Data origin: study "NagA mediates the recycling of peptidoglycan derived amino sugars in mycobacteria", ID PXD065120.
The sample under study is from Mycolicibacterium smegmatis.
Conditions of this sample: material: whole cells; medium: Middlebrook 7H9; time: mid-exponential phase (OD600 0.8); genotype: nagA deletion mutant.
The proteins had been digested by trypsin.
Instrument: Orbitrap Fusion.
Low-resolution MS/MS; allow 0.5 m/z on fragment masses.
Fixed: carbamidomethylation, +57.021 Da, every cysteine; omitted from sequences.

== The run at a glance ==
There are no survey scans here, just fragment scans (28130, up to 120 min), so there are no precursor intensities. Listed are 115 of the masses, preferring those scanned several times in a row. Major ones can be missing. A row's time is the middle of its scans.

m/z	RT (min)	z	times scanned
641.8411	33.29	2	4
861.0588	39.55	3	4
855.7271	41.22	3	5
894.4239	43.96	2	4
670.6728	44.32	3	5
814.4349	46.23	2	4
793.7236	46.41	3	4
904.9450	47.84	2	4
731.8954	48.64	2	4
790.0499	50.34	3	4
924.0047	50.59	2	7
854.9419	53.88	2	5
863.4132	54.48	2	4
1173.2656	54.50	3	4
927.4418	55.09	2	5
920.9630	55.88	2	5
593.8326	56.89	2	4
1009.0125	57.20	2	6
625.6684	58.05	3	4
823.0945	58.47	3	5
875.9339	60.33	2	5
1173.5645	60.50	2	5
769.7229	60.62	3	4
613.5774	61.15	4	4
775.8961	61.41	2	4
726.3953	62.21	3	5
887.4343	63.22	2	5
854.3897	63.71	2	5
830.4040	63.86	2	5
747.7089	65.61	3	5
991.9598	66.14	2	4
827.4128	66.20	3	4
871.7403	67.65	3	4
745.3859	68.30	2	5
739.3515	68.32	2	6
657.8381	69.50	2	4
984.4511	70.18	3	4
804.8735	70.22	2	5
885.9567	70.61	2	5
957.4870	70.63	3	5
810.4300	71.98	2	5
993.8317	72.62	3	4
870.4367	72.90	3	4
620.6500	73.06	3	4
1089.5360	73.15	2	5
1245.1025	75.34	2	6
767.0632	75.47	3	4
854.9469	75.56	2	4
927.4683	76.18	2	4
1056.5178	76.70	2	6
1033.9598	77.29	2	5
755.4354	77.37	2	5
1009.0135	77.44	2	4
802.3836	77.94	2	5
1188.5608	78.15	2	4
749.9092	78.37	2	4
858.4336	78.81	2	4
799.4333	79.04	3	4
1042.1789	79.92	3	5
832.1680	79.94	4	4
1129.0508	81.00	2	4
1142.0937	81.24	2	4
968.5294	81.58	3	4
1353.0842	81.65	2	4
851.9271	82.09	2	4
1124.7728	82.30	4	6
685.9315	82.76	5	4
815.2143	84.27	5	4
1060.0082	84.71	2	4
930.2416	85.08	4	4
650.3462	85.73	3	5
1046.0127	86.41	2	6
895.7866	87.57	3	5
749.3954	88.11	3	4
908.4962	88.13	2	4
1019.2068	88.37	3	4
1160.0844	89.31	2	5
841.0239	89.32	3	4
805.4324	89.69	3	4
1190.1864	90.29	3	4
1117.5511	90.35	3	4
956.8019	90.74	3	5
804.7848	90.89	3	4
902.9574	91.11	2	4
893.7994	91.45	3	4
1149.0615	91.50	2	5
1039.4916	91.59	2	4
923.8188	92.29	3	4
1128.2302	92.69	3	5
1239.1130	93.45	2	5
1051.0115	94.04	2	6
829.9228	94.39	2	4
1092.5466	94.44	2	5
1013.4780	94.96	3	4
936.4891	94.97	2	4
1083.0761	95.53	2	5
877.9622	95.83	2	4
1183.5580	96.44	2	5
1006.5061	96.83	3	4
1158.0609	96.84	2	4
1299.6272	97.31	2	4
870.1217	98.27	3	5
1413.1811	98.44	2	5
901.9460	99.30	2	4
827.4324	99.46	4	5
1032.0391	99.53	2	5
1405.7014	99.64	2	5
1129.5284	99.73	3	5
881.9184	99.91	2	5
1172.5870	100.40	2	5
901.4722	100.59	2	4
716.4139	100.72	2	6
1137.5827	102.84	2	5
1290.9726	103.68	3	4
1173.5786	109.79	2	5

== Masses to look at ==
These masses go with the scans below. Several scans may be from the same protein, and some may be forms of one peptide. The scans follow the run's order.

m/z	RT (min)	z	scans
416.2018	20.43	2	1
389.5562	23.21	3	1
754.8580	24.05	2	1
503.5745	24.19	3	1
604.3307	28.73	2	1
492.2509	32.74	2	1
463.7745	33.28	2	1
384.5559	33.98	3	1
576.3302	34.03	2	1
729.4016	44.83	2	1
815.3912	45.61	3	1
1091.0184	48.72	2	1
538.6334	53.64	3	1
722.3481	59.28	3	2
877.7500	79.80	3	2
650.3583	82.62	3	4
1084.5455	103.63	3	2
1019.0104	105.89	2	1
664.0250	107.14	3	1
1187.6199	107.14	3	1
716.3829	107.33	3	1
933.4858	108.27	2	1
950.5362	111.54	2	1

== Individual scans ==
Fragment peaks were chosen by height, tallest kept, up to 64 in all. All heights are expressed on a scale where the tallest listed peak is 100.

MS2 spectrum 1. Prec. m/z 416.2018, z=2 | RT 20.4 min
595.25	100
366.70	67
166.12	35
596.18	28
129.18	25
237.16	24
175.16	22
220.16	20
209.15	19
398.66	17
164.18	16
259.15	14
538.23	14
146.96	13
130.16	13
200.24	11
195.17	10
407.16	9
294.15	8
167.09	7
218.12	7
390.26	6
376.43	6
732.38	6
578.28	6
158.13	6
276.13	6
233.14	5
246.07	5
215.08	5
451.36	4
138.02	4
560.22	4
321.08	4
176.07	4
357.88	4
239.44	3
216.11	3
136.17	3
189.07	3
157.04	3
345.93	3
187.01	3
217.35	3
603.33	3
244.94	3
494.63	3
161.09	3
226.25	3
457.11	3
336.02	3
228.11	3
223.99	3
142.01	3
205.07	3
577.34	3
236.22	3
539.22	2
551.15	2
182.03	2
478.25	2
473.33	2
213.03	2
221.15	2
Putative peptide: VHGMMTR (0.99)
Ions assigned: 175.16: y1, 538.23: y4, 595.25: y5, 732.38: y6, 366.70: y6++, 237.16: b2, 294.15: b3, 158.13: y1-NH3, 259.15: y2-NH3, 577.34: y5-H2O, 578.28: y5-NH3, 209.15: a2, 539.22: y4 iso1, 596.18: y5 iso1

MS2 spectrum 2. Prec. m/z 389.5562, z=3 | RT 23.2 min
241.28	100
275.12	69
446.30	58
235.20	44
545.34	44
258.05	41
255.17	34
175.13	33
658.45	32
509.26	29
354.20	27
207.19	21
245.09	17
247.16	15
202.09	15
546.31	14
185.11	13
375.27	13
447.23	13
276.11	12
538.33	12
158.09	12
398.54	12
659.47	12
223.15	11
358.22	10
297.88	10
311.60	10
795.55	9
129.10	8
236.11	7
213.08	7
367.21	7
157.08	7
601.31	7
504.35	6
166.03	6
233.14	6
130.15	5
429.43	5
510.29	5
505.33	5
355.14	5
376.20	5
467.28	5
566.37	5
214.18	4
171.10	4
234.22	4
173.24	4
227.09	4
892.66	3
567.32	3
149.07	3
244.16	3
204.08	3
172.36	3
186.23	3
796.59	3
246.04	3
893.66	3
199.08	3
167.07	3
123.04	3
Putative peptide: HHPHLVALSR (0.99)
Ions assigned: 175.13: y1, 375.27: y3, 446.30: y4, 545.34: y5, 658.45: y6, 795.55: y7, 398.54: y7++, 892.66: y8, 275.12: b2, 509.26: b4, 255.17: b4++, 311.60: b5++, 241.28: b6+++, 157.08: y1-H2O, 158.09: y1-NH3, 244.16: y2-H2O, 245.09: y2-NH3, 358.22: y3-NH3, 354.20: b3-H2O, 247.16: a2, 355.14: b3-H2O iso1, 376.20: y3 iso1, 447.23: y4 iso1, 510.29: b4 iso1, 546.31: y5 iso1, 659.47: y6 iso1, 796.59: y7 iso1

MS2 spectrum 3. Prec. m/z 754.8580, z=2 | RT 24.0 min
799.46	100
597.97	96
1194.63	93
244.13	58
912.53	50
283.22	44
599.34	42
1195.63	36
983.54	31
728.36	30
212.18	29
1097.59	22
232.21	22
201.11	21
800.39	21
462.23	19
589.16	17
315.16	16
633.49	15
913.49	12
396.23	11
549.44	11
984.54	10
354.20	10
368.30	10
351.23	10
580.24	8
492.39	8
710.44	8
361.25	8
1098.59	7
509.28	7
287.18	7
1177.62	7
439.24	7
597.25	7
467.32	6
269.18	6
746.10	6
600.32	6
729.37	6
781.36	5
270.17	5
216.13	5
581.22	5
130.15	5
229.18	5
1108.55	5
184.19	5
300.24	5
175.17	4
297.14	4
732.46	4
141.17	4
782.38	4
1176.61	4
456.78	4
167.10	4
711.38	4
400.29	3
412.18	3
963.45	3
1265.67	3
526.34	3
Putative peptide: GGEAPNAIAEHTEGR (0.99)
Ions assigned: 175.17: y1, 232.21: y2, 361.25: y3, 462.23: y4, 599.34: y5, 728.36: y6, 799.46: y7, 400.29: y7++, 912.53: y8, 456.78: y8++, 983.54: y9, 492.39: y9++, 1097.59: y10, 549.44: y10++, 1194.63: y11, 597.97: y11++, 1265.67: y12, 633.49: y12++, 244.13: b3, 315.16: b4, 412.18: b5, 526.34: b6, 597.25: b7, 1176.61: y11-H2O, 1177.62: y11-NH3, 297.14: b4-H2O, 509.28: b6-NH3, 580.24: b7-NH3, 216.13: a3, 287.18: a4, 600.32: y5 iso1, 729.37: y6 iso1, 800.39: y7 iso1, 913.49: y8 iso1, 984.54: y9 iso1, 1098.59: y10 iso1, 1195.63: y11 iso1

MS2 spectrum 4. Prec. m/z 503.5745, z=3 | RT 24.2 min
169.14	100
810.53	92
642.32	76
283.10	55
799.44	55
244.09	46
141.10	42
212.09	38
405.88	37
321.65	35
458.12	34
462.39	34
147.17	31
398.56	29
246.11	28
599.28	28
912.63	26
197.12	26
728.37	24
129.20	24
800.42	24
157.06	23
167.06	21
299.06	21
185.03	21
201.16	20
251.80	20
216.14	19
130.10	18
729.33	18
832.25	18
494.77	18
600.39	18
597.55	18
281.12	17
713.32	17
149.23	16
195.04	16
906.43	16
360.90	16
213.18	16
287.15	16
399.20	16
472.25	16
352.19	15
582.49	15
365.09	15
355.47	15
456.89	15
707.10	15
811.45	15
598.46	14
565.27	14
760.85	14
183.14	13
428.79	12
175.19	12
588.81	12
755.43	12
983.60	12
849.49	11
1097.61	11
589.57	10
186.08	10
The same neutral mass as scan 3, in a different charge state and at about the same time. Recurring here: that scan's y4, y5, y6, y7, y8, y8++, y9 and y10.
Putative peptide: GGEAPNAIAEHTEGR (0.99)
Ions assigned: 175.19: y1, 462.39: y4, 599.28: y5, 728.37: y6, 799.44: y7, 912.63: y8, 456.89: y8++, 983.60: y9, 1097.61: y10, 399.20: y11+++, 244.09: b3, 157.06: y1-H2O, 216.14: a3, 800.42: y7 iso1

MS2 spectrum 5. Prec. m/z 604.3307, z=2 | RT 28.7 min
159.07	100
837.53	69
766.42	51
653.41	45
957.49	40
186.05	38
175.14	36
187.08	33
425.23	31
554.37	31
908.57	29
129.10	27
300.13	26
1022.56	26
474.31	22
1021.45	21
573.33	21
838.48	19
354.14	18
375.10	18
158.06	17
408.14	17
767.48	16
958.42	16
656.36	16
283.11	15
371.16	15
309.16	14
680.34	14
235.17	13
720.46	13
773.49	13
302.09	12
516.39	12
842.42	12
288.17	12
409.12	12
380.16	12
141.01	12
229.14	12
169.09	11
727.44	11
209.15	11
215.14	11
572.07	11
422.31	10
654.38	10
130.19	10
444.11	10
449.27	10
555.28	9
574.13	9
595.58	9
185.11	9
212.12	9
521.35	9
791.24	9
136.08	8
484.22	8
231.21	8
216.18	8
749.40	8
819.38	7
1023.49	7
Putative peptide: ANNAALVEHIR (0.99)
Ions assigned: 175.14: y1, 288.17: y2, 425.23: y3, 554.37: y4, 653.41: y5, 766.42: y6, 837.53: y7, 908.57: y8, 1022.56: y9, 186.05: b2, 300.13: b3, 371.16: b4, 749.40: y6-NH3, 819.38: y7-H2O, 169.09: b2-NH3, 283.11: b3-NH3, 354.14: b4-NH3, 158.06: a2 or y1-NH3, 595.58: precursor-H2O++, 767.48: y6 iso1, 838.48: y7 iso1, 1023.49: y9 iso1

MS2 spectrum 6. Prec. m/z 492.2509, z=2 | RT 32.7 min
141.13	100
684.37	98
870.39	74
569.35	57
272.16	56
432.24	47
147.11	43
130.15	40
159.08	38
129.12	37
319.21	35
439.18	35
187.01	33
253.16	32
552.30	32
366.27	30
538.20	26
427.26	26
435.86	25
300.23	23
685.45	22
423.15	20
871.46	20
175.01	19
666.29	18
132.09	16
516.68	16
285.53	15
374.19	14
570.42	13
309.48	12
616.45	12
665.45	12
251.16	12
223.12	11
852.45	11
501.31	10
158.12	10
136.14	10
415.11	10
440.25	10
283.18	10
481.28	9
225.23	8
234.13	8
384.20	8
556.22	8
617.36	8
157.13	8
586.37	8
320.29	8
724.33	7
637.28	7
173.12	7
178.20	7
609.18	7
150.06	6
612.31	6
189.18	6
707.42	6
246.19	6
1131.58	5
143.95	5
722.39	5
Putative peptide: LWDHIGDK (0.99)
Ions assigned: 147.11: y1, 319.21: y3, 432.24: y4, 569.35: y5, 684.37: y6, 870.39: y7, 435.86: y7++, 300.23: b2, 415.11: b3, 552.30: b4, 665.45: b5, 722.39: b6, 129.12: y1-H2O, 130.15: y1-NH3, 852.45: y7-H2O, 283.18: b2-NH3, 272.16: a2, 159.08: immonium W, 570.42: y5 iso1, 685.45: y6 iso1, 871.46: y7 iso1

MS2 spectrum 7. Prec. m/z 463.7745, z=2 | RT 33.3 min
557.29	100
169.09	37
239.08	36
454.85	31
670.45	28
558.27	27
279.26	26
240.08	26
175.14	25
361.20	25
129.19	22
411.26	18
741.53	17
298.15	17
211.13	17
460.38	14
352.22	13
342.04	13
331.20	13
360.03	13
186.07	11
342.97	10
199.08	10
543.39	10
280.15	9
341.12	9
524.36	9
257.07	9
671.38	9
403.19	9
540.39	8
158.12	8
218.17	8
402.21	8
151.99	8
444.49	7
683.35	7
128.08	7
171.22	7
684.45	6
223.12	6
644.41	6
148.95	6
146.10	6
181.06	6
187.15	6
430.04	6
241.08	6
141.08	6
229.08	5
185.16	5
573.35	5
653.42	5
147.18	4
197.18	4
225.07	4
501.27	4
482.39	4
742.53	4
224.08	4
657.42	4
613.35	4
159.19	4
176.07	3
Putative peptide: QQLPVSVR (0.99)
Ions assigned: 175.14: y1, 361.20: y3, 460.38: y4, 557.29: y5, 279.26: y5++, 670.45: y6, 257.07: b2, 158.12: y1-NH3, 239.08: b2-H2O, 352.22: b3-H2O, 229.08: a2, 454.85: precursor-H2O++, 558.27: y5 iso1, 671.38: y6 iso1

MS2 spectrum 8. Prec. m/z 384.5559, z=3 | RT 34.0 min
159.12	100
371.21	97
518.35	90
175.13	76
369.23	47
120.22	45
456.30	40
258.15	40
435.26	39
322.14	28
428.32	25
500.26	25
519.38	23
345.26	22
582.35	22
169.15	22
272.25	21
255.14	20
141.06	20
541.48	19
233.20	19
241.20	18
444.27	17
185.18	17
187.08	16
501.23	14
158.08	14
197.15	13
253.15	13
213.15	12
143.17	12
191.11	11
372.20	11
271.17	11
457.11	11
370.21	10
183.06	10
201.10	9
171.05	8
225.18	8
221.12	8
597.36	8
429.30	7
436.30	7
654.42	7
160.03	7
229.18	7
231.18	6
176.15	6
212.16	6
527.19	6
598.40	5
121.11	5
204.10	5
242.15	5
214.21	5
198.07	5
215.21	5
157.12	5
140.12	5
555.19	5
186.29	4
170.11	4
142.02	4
Putative peptide: LRGEVPDLPR (0.98)
Ions assigned: 175.13: y1, 272.25: y2, 500.26: y4, 597.36: y5, 456.30: b4, 157.12: y1-H2O, 158.08: y1-NH3, 255.14: y2-NH3, 253.15: b2-NH3, 457.11: b4 iso1

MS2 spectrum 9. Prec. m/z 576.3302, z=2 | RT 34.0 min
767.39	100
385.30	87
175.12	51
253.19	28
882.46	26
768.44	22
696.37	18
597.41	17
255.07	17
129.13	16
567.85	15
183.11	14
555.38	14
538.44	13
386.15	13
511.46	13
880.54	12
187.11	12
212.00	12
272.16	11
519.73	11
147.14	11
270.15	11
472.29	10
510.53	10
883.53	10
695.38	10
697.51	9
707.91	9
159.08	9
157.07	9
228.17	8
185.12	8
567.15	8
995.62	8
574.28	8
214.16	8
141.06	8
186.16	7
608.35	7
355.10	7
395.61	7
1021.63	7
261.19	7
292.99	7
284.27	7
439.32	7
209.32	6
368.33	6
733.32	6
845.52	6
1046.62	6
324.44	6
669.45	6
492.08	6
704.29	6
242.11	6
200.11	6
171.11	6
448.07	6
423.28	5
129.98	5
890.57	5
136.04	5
The same neutral mass as scan 8, at another charge and at about the same time. Shared peaks include scan 8's y1, y2 and y5.
Putative peptide: LRGEVPDLPR (0.99)
Ions assigned: 175.12: y1, 272.16: y2, 385.30: y3, 597.41: y5, 696.37: y6, 882.46: y8, 519.73: y9++, 270.15: b2, 555.38: b5, 767.39: b7, 880.54: b8, 157.07: y1-H2O, 255.07: y2-NH3, 1021.63: y9-NH3, 253.19: b2-NH3, 439.32: b4-NH3, 242.11: a2, 567.15: precursor-H2O++, 386.15: y3 iso1, 697.51: y6 iso1, 768.44: b7 iso1, 883.53: y8 iso1

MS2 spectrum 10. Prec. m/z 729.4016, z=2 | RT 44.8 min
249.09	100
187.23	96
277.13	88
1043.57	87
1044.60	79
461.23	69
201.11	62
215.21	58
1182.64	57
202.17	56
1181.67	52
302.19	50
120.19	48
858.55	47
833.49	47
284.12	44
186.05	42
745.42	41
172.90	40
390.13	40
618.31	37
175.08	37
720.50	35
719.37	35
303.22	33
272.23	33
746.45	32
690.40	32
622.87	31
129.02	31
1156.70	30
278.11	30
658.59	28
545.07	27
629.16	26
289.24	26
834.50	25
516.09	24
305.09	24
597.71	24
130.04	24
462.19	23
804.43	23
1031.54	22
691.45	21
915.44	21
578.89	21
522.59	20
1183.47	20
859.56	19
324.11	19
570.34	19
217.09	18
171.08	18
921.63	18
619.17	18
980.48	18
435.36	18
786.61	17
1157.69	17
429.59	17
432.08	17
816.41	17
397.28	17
Putative peptide: AETLGQLAEIERK (0.99)
Ions assigned: 745.42: y6, 858.55: y7, 1043.57: y9, 522.59: y9++, 1156.70: y10, 578.89: y10++, 201.11: b2, 302.19: b3, 129.02: y1-H2O, 284.12: b3-H2O, 397.28: b4-H2O, 720.50: precursor-H2O++, 859.56: y7 iso1, 1157.69: y10 iso1

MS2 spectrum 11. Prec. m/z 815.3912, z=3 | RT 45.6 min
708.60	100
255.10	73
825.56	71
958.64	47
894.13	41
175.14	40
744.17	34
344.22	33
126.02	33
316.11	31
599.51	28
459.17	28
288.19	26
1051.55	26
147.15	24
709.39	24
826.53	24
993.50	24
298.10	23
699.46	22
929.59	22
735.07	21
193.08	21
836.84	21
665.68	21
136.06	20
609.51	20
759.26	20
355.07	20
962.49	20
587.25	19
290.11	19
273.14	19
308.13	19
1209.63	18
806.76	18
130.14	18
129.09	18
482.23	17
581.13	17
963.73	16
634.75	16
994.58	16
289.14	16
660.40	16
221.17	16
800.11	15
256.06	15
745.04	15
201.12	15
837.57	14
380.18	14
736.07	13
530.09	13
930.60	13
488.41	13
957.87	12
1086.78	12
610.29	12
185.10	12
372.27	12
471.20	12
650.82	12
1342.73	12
Putative peptide: (+42.01)-TEADAGADGQAPTGPTHPFVVAHR (0.99)
Ions assigned: 175.14: y1, 825.56: y7, 962.49: y8, 581.13: y10++, 609.51: y11++, 708.60: y13++, 744.17: y14++, 836.84: y16++, 894.13: y17++, 929.59: y18++, 993.50: y20++, 1086.78: y22++, 273.14: b2, 344.22: b3, 459.17: b4, 587.25: b6, 699.46: y13-H2O++, 735.07: y14-H2O++, 255.10: b2-H2O, 316.11: a3, 482.23: y4 or y8++, 826.53: y7 iso1

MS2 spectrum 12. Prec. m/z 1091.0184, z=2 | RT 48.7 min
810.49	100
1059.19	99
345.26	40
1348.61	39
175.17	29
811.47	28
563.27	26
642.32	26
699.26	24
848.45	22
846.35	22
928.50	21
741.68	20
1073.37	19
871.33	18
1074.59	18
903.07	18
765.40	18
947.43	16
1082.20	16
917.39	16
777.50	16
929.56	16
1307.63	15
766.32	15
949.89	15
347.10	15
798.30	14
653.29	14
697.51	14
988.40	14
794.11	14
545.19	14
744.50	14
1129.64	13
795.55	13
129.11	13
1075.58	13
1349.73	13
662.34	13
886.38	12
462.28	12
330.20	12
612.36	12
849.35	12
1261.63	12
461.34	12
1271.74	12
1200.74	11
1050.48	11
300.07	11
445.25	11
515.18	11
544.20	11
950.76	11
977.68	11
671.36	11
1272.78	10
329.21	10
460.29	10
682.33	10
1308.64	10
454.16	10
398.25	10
Putative peptide: GGFDGQHFAAM(+15.99)VHPGPVDVAR (0.99)
Ions assigned: 175.17: y1, 345.26: y3, 460.29: y4, 810.49: y8, 947.43: y9, 903.07: y17++, 699.26: b7, 846.35: b8, 917.39: b9, 988.40: b10, 544.20: b6-H2O, 545.19: b6-NH3, 682.33: b7-NH3, 671.36: a7, 1082.20: precursor-H2O++, 811.47: y8 iso1

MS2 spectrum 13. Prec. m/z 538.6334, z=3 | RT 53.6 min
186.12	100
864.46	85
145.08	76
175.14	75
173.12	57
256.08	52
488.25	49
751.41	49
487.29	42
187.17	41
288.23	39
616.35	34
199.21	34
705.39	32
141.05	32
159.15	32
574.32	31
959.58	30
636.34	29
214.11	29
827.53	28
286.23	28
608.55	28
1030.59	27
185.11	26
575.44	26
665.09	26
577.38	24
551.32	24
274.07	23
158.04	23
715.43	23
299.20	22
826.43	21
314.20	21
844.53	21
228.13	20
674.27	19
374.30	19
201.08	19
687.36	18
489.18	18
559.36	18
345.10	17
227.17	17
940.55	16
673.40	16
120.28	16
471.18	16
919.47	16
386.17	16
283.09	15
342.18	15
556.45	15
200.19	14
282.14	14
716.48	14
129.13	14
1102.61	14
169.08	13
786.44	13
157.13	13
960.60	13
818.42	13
Putative peptide: ALEEANAELERKIK (0.90)
Ions assigned: 673.40: y5, 786.44: y6, 551.32: y9++, 715.43: y12++, 185.11: b2, 314.20: b3, 471.18: b9++, 129.13: y1-H2O, 157.13: a2, 286.23: a3

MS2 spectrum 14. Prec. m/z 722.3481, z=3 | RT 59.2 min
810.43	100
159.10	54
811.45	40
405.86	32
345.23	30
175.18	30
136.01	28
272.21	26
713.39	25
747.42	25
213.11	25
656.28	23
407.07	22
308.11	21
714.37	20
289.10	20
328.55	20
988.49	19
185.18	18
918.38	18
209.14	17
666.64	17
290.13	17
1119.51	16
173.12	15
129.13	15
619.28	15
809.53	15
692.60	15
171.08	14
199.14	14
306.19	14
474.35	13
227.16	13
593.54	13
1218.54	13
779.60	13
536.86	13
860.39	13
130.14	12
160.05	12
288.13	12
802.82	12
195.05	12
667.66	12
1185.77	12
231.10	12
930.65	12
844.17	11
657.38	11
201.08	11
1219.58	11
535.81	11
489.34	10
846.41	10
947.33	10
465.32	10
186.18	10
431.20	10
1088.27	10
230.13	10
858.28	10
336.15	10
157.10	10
Compared with scan 12, the neutral mass is about 16.00 Da lighter. Shared peaks include scan 12's b8, b10, y1, y3 and y8.
Putative peptide: GGFDGQHFAAMVHPGPVDVAR (0.99)
Ions assigned: 175.18: y1, 345.23: y3, 173.12: y3++, 656.28: y6, 713.39: y7, 810.43: y8, 405.86: y8++, 474.35: y9++, 846.41: b8, 988.49: b10, 1119.51: b11, 1218.54: b12, 157.10: y1-H2O, 657.38: y6 iso1, 811.45: y8 iso1, 1219.58: b12 iso1

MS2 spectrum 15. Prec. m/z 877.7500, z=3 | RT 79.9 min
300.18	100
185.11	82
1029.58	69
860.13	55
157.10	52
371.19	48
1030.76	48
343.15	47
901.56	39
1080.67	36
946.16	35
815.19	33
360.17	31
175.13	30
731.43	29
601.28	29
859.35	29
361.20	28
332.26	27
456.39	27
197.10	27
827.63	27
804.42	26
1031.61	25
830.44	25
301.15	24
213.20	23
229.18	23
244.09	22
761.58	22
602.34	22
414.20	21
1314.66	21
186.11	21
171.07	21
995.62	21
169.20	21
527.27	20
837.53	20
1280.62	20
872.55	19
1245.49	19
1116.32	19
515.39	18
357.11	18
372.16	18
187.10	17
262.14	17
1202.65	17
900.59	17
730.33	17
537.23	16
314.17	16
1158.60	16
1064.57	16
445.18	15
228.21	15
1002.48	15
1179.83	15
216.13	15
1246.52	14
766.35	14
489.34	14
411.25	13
Putative peptide: ALDALDTDVPVYLENTAGGDHAM(+15.99)AR (0.99)
Ions assigned: 175.13: y1, 197.10: y3++, 601.28: y5, 830.44: y8, 1002.48: y10, 1245.49: y12, 761.58: y14++, 859.35: y16++, 1280.62: y24++, 185.11: b2, 300.18: b3, 371.19: b4, 901.56: b17++, 229.18: y2-NH3, 343.15: a4, 157.10: a2 or y1-H2O, 815.19: b15++ or b8, 1246.52: y12 iso1

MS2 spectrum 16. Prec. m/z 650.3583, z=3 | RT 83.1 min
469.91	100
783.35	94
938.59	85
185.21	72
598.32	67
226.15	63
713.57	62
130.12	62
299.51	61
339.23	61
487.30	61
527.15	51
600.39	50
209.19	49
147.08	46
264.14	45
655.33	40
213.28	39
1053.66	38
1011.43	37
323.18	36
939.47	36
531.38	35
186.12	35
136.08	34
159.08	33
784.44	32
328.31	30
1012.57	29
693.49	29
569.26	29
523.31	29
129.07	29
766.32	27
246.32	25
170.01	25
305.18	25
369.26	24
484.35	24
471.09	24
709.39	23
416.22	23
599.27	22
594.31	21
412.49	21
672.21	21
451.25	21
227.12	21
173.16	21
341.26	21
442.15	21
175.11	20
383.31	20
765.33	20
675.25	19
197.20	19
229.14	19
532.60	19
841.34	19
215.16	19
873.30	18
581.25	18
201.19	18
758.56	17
Putative peptide: HANFGAGQIDPQLLAAVVK (0.99)
Ions assigned: 147.08: y1, 246.32: y2, 173.16: y3++, 416.22: y4, 487.30: y5, 600.39: y6, 713.57: y7, 938.59: y9, 469.91: y9++, 1053.66: y10, 209.19: b2, 323.18: b3, 264.14: b5++, 598.32: b6, 655.33: b7, 783.35: b8, 1011.43: b10, 675.25: b13++, 129.07: y1-H2O, 229.14: y2-NH3, 305.18: b3-H2O, 581.25: b6-NH3, 765.33: b8-H2O, 766.32: b8-NH3, 758.56: b15-H2O++, 328.31: b7++ or y3-NH3, 527.15: b5 or y10++, 599.27: b6 iso1, 784.44: b8 iso1, 939.47: y9 iso1, 1012.57: b10 iso1

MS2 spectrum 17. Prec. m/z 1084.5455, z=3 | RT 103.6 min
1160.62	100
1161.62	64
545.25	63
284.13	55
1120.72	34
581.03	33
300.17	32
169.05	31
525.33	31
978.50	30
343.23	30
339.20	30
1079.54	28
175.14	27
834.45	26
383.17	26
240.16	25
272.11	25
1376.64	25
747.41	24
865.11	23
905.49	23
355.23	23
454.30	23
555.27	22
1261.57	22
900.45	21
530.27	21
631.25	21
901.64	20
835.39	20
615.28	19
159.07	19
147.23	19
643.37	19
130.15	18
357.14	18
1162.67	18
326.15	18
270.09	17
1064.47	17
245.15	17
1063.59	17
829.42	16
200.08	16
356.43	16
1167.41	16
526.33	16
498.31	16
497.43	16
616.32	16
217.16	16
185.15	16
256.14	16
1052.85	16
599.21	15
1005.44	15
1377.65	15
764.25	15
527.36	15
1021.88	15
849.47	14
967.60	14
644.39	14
Putative peptide: ADLAPADVFLPGDSPAPAAVDTPGTASGYALAPR (0.90)
Ions assigned: 175.14: y1, 272.11: y2, 343.23: y3, 527.36: y5, 747.41: y7, 834.45: y8, 905.49: y9, 1063.59: y11, 1160.62: y12, 581.03: y12++, 1261.57: y13, 1376.64: y14, 300.17: b3, 900.45: b9, 326.15: y3-NH3, 169.05: b2-H2O, 159.07: a2, 1161.62: y12 iso1, 1377.65: y14 iso1

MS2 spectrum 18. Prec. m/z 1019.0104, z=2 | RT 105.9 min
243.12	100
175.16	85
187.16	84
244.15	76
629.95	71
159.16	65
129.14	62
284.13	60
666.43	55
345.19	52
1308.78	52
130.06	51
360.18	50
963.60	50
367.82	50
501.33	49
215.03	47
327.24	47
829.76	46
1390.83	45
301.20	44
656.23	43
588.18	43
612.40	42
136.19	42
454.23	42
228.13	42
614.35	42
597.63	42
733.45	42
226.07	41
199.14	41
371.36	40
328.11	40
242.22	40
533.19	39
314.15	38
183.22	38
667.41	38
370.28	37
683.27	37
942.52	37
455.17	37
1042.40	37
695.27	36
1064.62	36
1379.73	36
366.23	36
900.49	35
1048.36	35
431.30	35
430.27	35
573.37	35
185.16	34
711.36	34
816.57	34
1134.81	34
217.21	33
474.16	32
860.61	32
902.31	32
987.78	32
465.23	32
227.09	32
Putative peptide: GGQTGADAADETFTTLAGLLK (0.99)
Ions assigned: 430.27: y4, 501.33: y5, 614.35: y6, 816.57: y8, 963.60: y9, 1064.62: y10, 597.63: y11++, 1308.78: y12, 1379.73: y13, 243.12: b3, 129.14: y1-H2O, 242.22: y2-H2O, 226.07: b3-NH3, 454.23: b6-H2O, 711.36: b9-H2O, 215.03: a3

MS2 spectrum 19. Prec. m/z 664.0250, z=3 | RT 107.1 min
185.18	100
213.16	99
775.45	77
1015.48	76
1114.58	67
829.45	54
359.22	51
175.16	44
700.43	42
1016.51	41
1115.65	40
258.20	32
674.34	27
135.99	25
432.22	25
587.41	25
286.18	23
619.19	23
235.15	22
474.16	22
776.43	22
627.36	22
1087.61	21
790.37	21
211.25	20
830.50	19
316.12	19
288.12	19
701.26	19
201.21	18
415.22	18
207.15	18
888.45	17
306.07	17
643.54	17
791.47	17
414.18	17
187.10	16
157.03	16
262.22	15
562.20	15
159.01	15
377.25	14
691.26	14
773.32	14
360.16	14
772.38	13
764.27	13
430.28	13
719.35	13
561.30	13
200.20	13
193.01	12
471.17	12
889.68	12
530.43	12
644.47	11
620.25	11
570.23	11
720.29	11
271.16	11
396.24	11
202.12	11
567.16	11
Putative peptide: YAAVDAGAAIAQLTIEAVSR (0.99)
Ions assigned: 175.16: y1, 262.22: y2, 432.22: y4, 561.30: y5, 674.34: y6, 775.45: y7, 888.45: y8, 1087.61: y10, 700.43: y14++, 235.15: b2, 306.07: b3, 719.35: b8, 790.37: b9, 415.22: y4-NH3, 288.12: b3-H2O, 772.38: b9-H2O, 207.15: a2, 377.25: a4, 776.43: y7 iso1

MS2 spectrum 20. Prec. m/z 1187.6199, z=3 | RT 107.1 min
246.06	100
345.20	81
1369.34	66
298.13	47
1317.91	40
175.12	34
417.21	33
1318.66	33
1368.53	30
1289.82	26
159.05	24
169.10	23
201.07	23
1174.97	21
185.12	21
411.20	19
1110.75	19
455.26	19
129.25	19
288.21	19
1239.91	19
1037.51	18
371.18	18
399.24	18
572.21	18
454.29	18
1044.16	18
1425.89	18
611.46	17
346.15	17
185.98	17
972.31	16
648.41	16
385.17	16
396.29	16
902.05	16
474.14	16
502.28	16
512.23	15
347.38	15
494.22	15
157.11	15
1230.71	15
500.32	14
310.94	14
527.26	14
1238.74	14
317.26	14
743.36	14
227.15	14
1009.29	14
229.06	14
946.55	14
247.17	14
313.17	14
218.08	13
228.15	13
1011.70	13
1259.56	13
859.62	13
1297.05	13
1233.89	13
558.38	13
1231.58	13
Putative peptide: MNVAPAELTGTEQAVLLVLMAESRPVPNPDLER (0.90)
Ions assigned: 175.12: y1, 417.21: y3, 743.36: y6, 1238.74: y22++, 1317.91: y24++, 1368.53: y25++, 246.06: b2, 345.20: b3, 157.11: y1-H2O, 229.06: b2-NH3, 218.08: a2, 317.26: a3, 399.24: y3-H2O or b4-NH3

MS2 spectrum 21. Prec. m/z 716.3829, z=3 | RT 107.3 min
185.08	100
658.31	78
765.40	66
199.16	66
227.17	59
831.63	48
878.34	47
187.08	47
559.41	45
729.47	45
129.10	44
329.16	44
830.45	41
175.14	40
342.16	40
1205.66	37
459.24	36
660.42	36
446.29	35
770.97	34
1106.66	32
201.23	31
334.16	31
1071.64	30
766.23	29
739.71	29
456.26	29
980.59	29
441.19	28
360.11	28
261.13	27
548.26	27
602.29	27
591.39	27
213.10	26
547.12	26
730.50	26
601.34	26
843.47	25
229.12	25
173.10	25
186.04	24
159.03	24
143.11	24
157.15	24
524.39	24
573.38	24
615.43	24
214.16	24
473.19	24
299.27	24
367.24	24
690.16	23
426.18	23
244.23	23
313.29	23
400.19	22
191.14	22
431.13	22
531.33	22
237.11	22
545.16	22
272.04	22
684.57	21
Putative peptide: AFDAAAIVTSEQLTAVLEAAR (0.99)
Ions assigned: 175.14: y1, 446.29: y4, 559.41: y5, 658.31: y6, 729.47: y7, 830.45: y8, 1071.64: y10, 334.16: b3, 547.12: b6, 660.42: b7, 157.15: y1-H2O, 229.12: y2-NH3, 299.27: y3-H2O, 191.14: a2, 730.50: y7 iso1

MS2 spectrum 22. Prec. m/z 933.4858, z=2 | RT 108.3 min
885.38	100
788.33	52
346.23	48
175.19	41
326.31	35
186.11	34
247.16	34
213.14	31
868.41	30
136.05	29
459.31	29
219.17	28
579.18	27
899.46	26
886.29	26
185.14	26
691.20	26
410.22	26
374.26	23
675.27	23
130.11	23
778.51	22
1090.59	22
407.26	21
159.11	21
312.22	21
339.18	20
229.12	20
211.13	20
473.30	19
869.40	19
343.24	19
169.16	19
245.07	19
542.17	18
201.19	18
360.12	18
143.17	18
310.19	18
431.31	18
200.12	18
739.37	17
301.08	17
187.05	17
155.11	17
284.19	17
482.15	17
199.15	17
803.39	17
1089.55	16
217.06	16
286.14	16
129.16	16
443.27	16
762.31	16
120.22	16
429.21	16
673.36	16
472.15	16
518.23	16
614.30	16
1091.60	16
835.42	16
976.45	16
Putative peptide: FVVLLPLQAPPPDGDSSN (0.90)
Ions assigned: 691.20: y7, 788.33: y8, 885.38: y9, 247.16: b2, 346.23: b3, 459.31: b4, 229.12: b2-H2O, 219.17: a2, 431.31: a4, 886.29: y9 iso1

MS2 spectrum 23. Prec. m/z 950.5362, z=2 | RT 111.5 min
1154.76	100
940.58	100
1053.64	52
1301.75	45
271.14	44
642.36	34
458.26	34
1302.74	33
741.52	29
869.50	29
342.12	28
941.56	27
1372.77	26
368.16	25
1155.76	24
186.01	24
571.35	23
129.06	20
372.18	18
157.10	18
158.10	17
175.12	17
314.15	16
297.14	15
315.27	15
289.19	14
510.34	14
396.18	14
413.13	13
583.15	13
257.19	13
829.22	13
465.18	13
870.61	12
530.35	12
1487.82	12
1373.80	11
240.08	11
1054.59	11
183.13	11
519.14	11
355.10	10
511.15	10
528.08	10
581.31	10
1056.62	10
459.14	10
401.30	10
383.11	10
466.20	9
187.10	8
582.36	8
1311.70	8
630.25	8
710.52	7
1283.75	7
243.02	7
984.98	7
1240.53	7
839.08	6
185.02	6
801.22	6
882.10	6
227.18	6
Putative peptide: GVNAADAFTIAQVAIGLLR (0.99)
Ions assigned: 175.12: y1, 401.30: y3, 458.26: y4, 571.35: y5, 642.36: y6, 741.52: y7, 869.50: y8, 940.58: y9, 1053.64: y10, 1154.76: y11, 1301.75: y12, 1372.77: y13, 1487.82: y14, 157.10: b2, 271.14: b3, 342.12: b4, 413.13: b5, 528.08: b6, 1283.75: y12-H2O, 396.18: b5-NH3, 510.34: b6-H2O, 581.31: b7-H2O, 1240.53: b13-H2O, 1311.70: b14-H2O, 129.06: a2, 243.02: a3, 314.15: a4, 459.14: y4 iso1, 870.61: y8 iso1, 1054.59: y10 iso1, 1155.76: y11 iso1, 1302.74: y12 iso1, 1373.80: y13 iso1

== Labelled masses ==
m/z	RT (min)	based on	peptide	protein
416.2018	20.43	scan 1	VHGMMTR	Peptidase M20 domain-containing protein 2 (A0QT17)
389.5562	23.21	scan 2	HHPHLVALSR	Peptidase M20 domain-containing protein 2 (A0QT17)
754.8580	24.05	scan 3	GGEAPNAIAEHTEGR	Peptidase M20 domain-containing protein 2 (A0QT17)
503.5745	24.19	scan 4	GGEAPNAIAEHTEGR	Peptidase M20 domain-containing protein 2 (A0QT17)
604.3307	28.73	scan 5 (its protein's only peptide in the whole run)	ANNAALVEHIR	Transcriptional regulator, TetR family (I7FUY7) (rests on one peptide)
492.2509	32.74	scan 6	LWDHIGDK	Endonuclease IV (A0QS81)
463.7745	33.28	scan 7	QQLPVSVR	Peptidase M20 domain-containing protein 2 (A0QT17)
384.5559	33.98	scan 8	LRGEVPDLPR	Uncharacterized protein (A0QYB0)
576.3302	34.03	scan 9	LRGEVPDLPR	Uncharacterized protein (A0QYB0)
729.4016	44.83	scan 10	AETLGQLAEIERK	Peptidase M20 domain-containing protein 2 (A0QT17)
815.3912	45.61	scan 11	(+42.01)-TEADAGADGQAPTGPTHPFVVAHR	glpQ1
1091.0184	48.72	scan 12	GGFDGQHFAAM(+15.99)VHPGPVDVAR	Peptidase M20 domain-containing protein 2 (A0QT17)
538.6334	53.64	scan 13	ALEEANAELERKIK	-
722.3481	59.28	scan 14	GGFDGQHFAAMVHPGPVDVAR	Peptidase M20 domain-containing protein 2 (A0QT17)
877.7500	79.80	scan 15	ALDALDTDVPVYLENTAGGDHAM(+15.99)AR	Endonuclease IV (A0QS81)
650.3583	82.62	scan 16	HANFGAGQIDPQLLAAVVK	Endonuclease IV (A0QS81)
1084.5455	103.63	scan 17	ADLAPADVFLPGDSPAPAAVDTPGTASGYALAPR	Uncharacterized protein (A0QYB0)
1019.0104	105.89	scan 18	GGQTGADAADETFTTLAGLLK	Nitroreductase family protein (A0R5N9)
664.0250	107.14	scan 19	YAAVDAGAAIAQLTIEAVSR	Nitroreductase family protein (A0R5N9)
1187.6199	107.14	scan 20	MNVAPAELTGTEQAVLLVLMAESRPVPNPDLER	Uncharacterized protein (A0QYB0)
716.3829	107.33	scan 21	AFDAAAIVTSEQLTAVLEAAR	Nitroreductase family protein (A0R5N9)
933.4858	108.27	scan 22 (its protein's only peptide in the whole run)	FVVLLPLQAPPPDGDSSN	histidine kinase (A0QSK9) (rests on one peptide)
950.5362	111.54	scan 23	GVNAADAFTIAQVAIGLLR	Peptidase M20 domain-containing protein 2 (A0QT17)

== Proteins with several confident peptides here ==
- Scans 1, 2, 3, 4, 7, 10, 12, 14 and 23: 7 peptides of Peptidase M20 domain-containing protein 2 (MSMEG_1679, A0QT17). These scans cover residues 15-24, 140-160, 187-235 and 240-252 of its 385 residues.
- Scans 6, 15 and 16: 3 peptides of Endonuclease IV (MSMEG_1383, A0QS81). These scans cover residues 115-139, 147-154 and 205-223 of its 250 residues.
- Scans 8, 9, 17 and 20: 3 peptides of Uncharacterized protein (MSMEG_3595, A0QYB0). These scans cover residues 1-33, 105-138 and 163-172 of its 222 residues.
- Scans 18, 19 and 21: 3 peptides of Nitroreductase family protein (MSMEG_6258, A0R5N9). These scans cover residues 28-48, 67-87 and 115-134 of its 206 residues.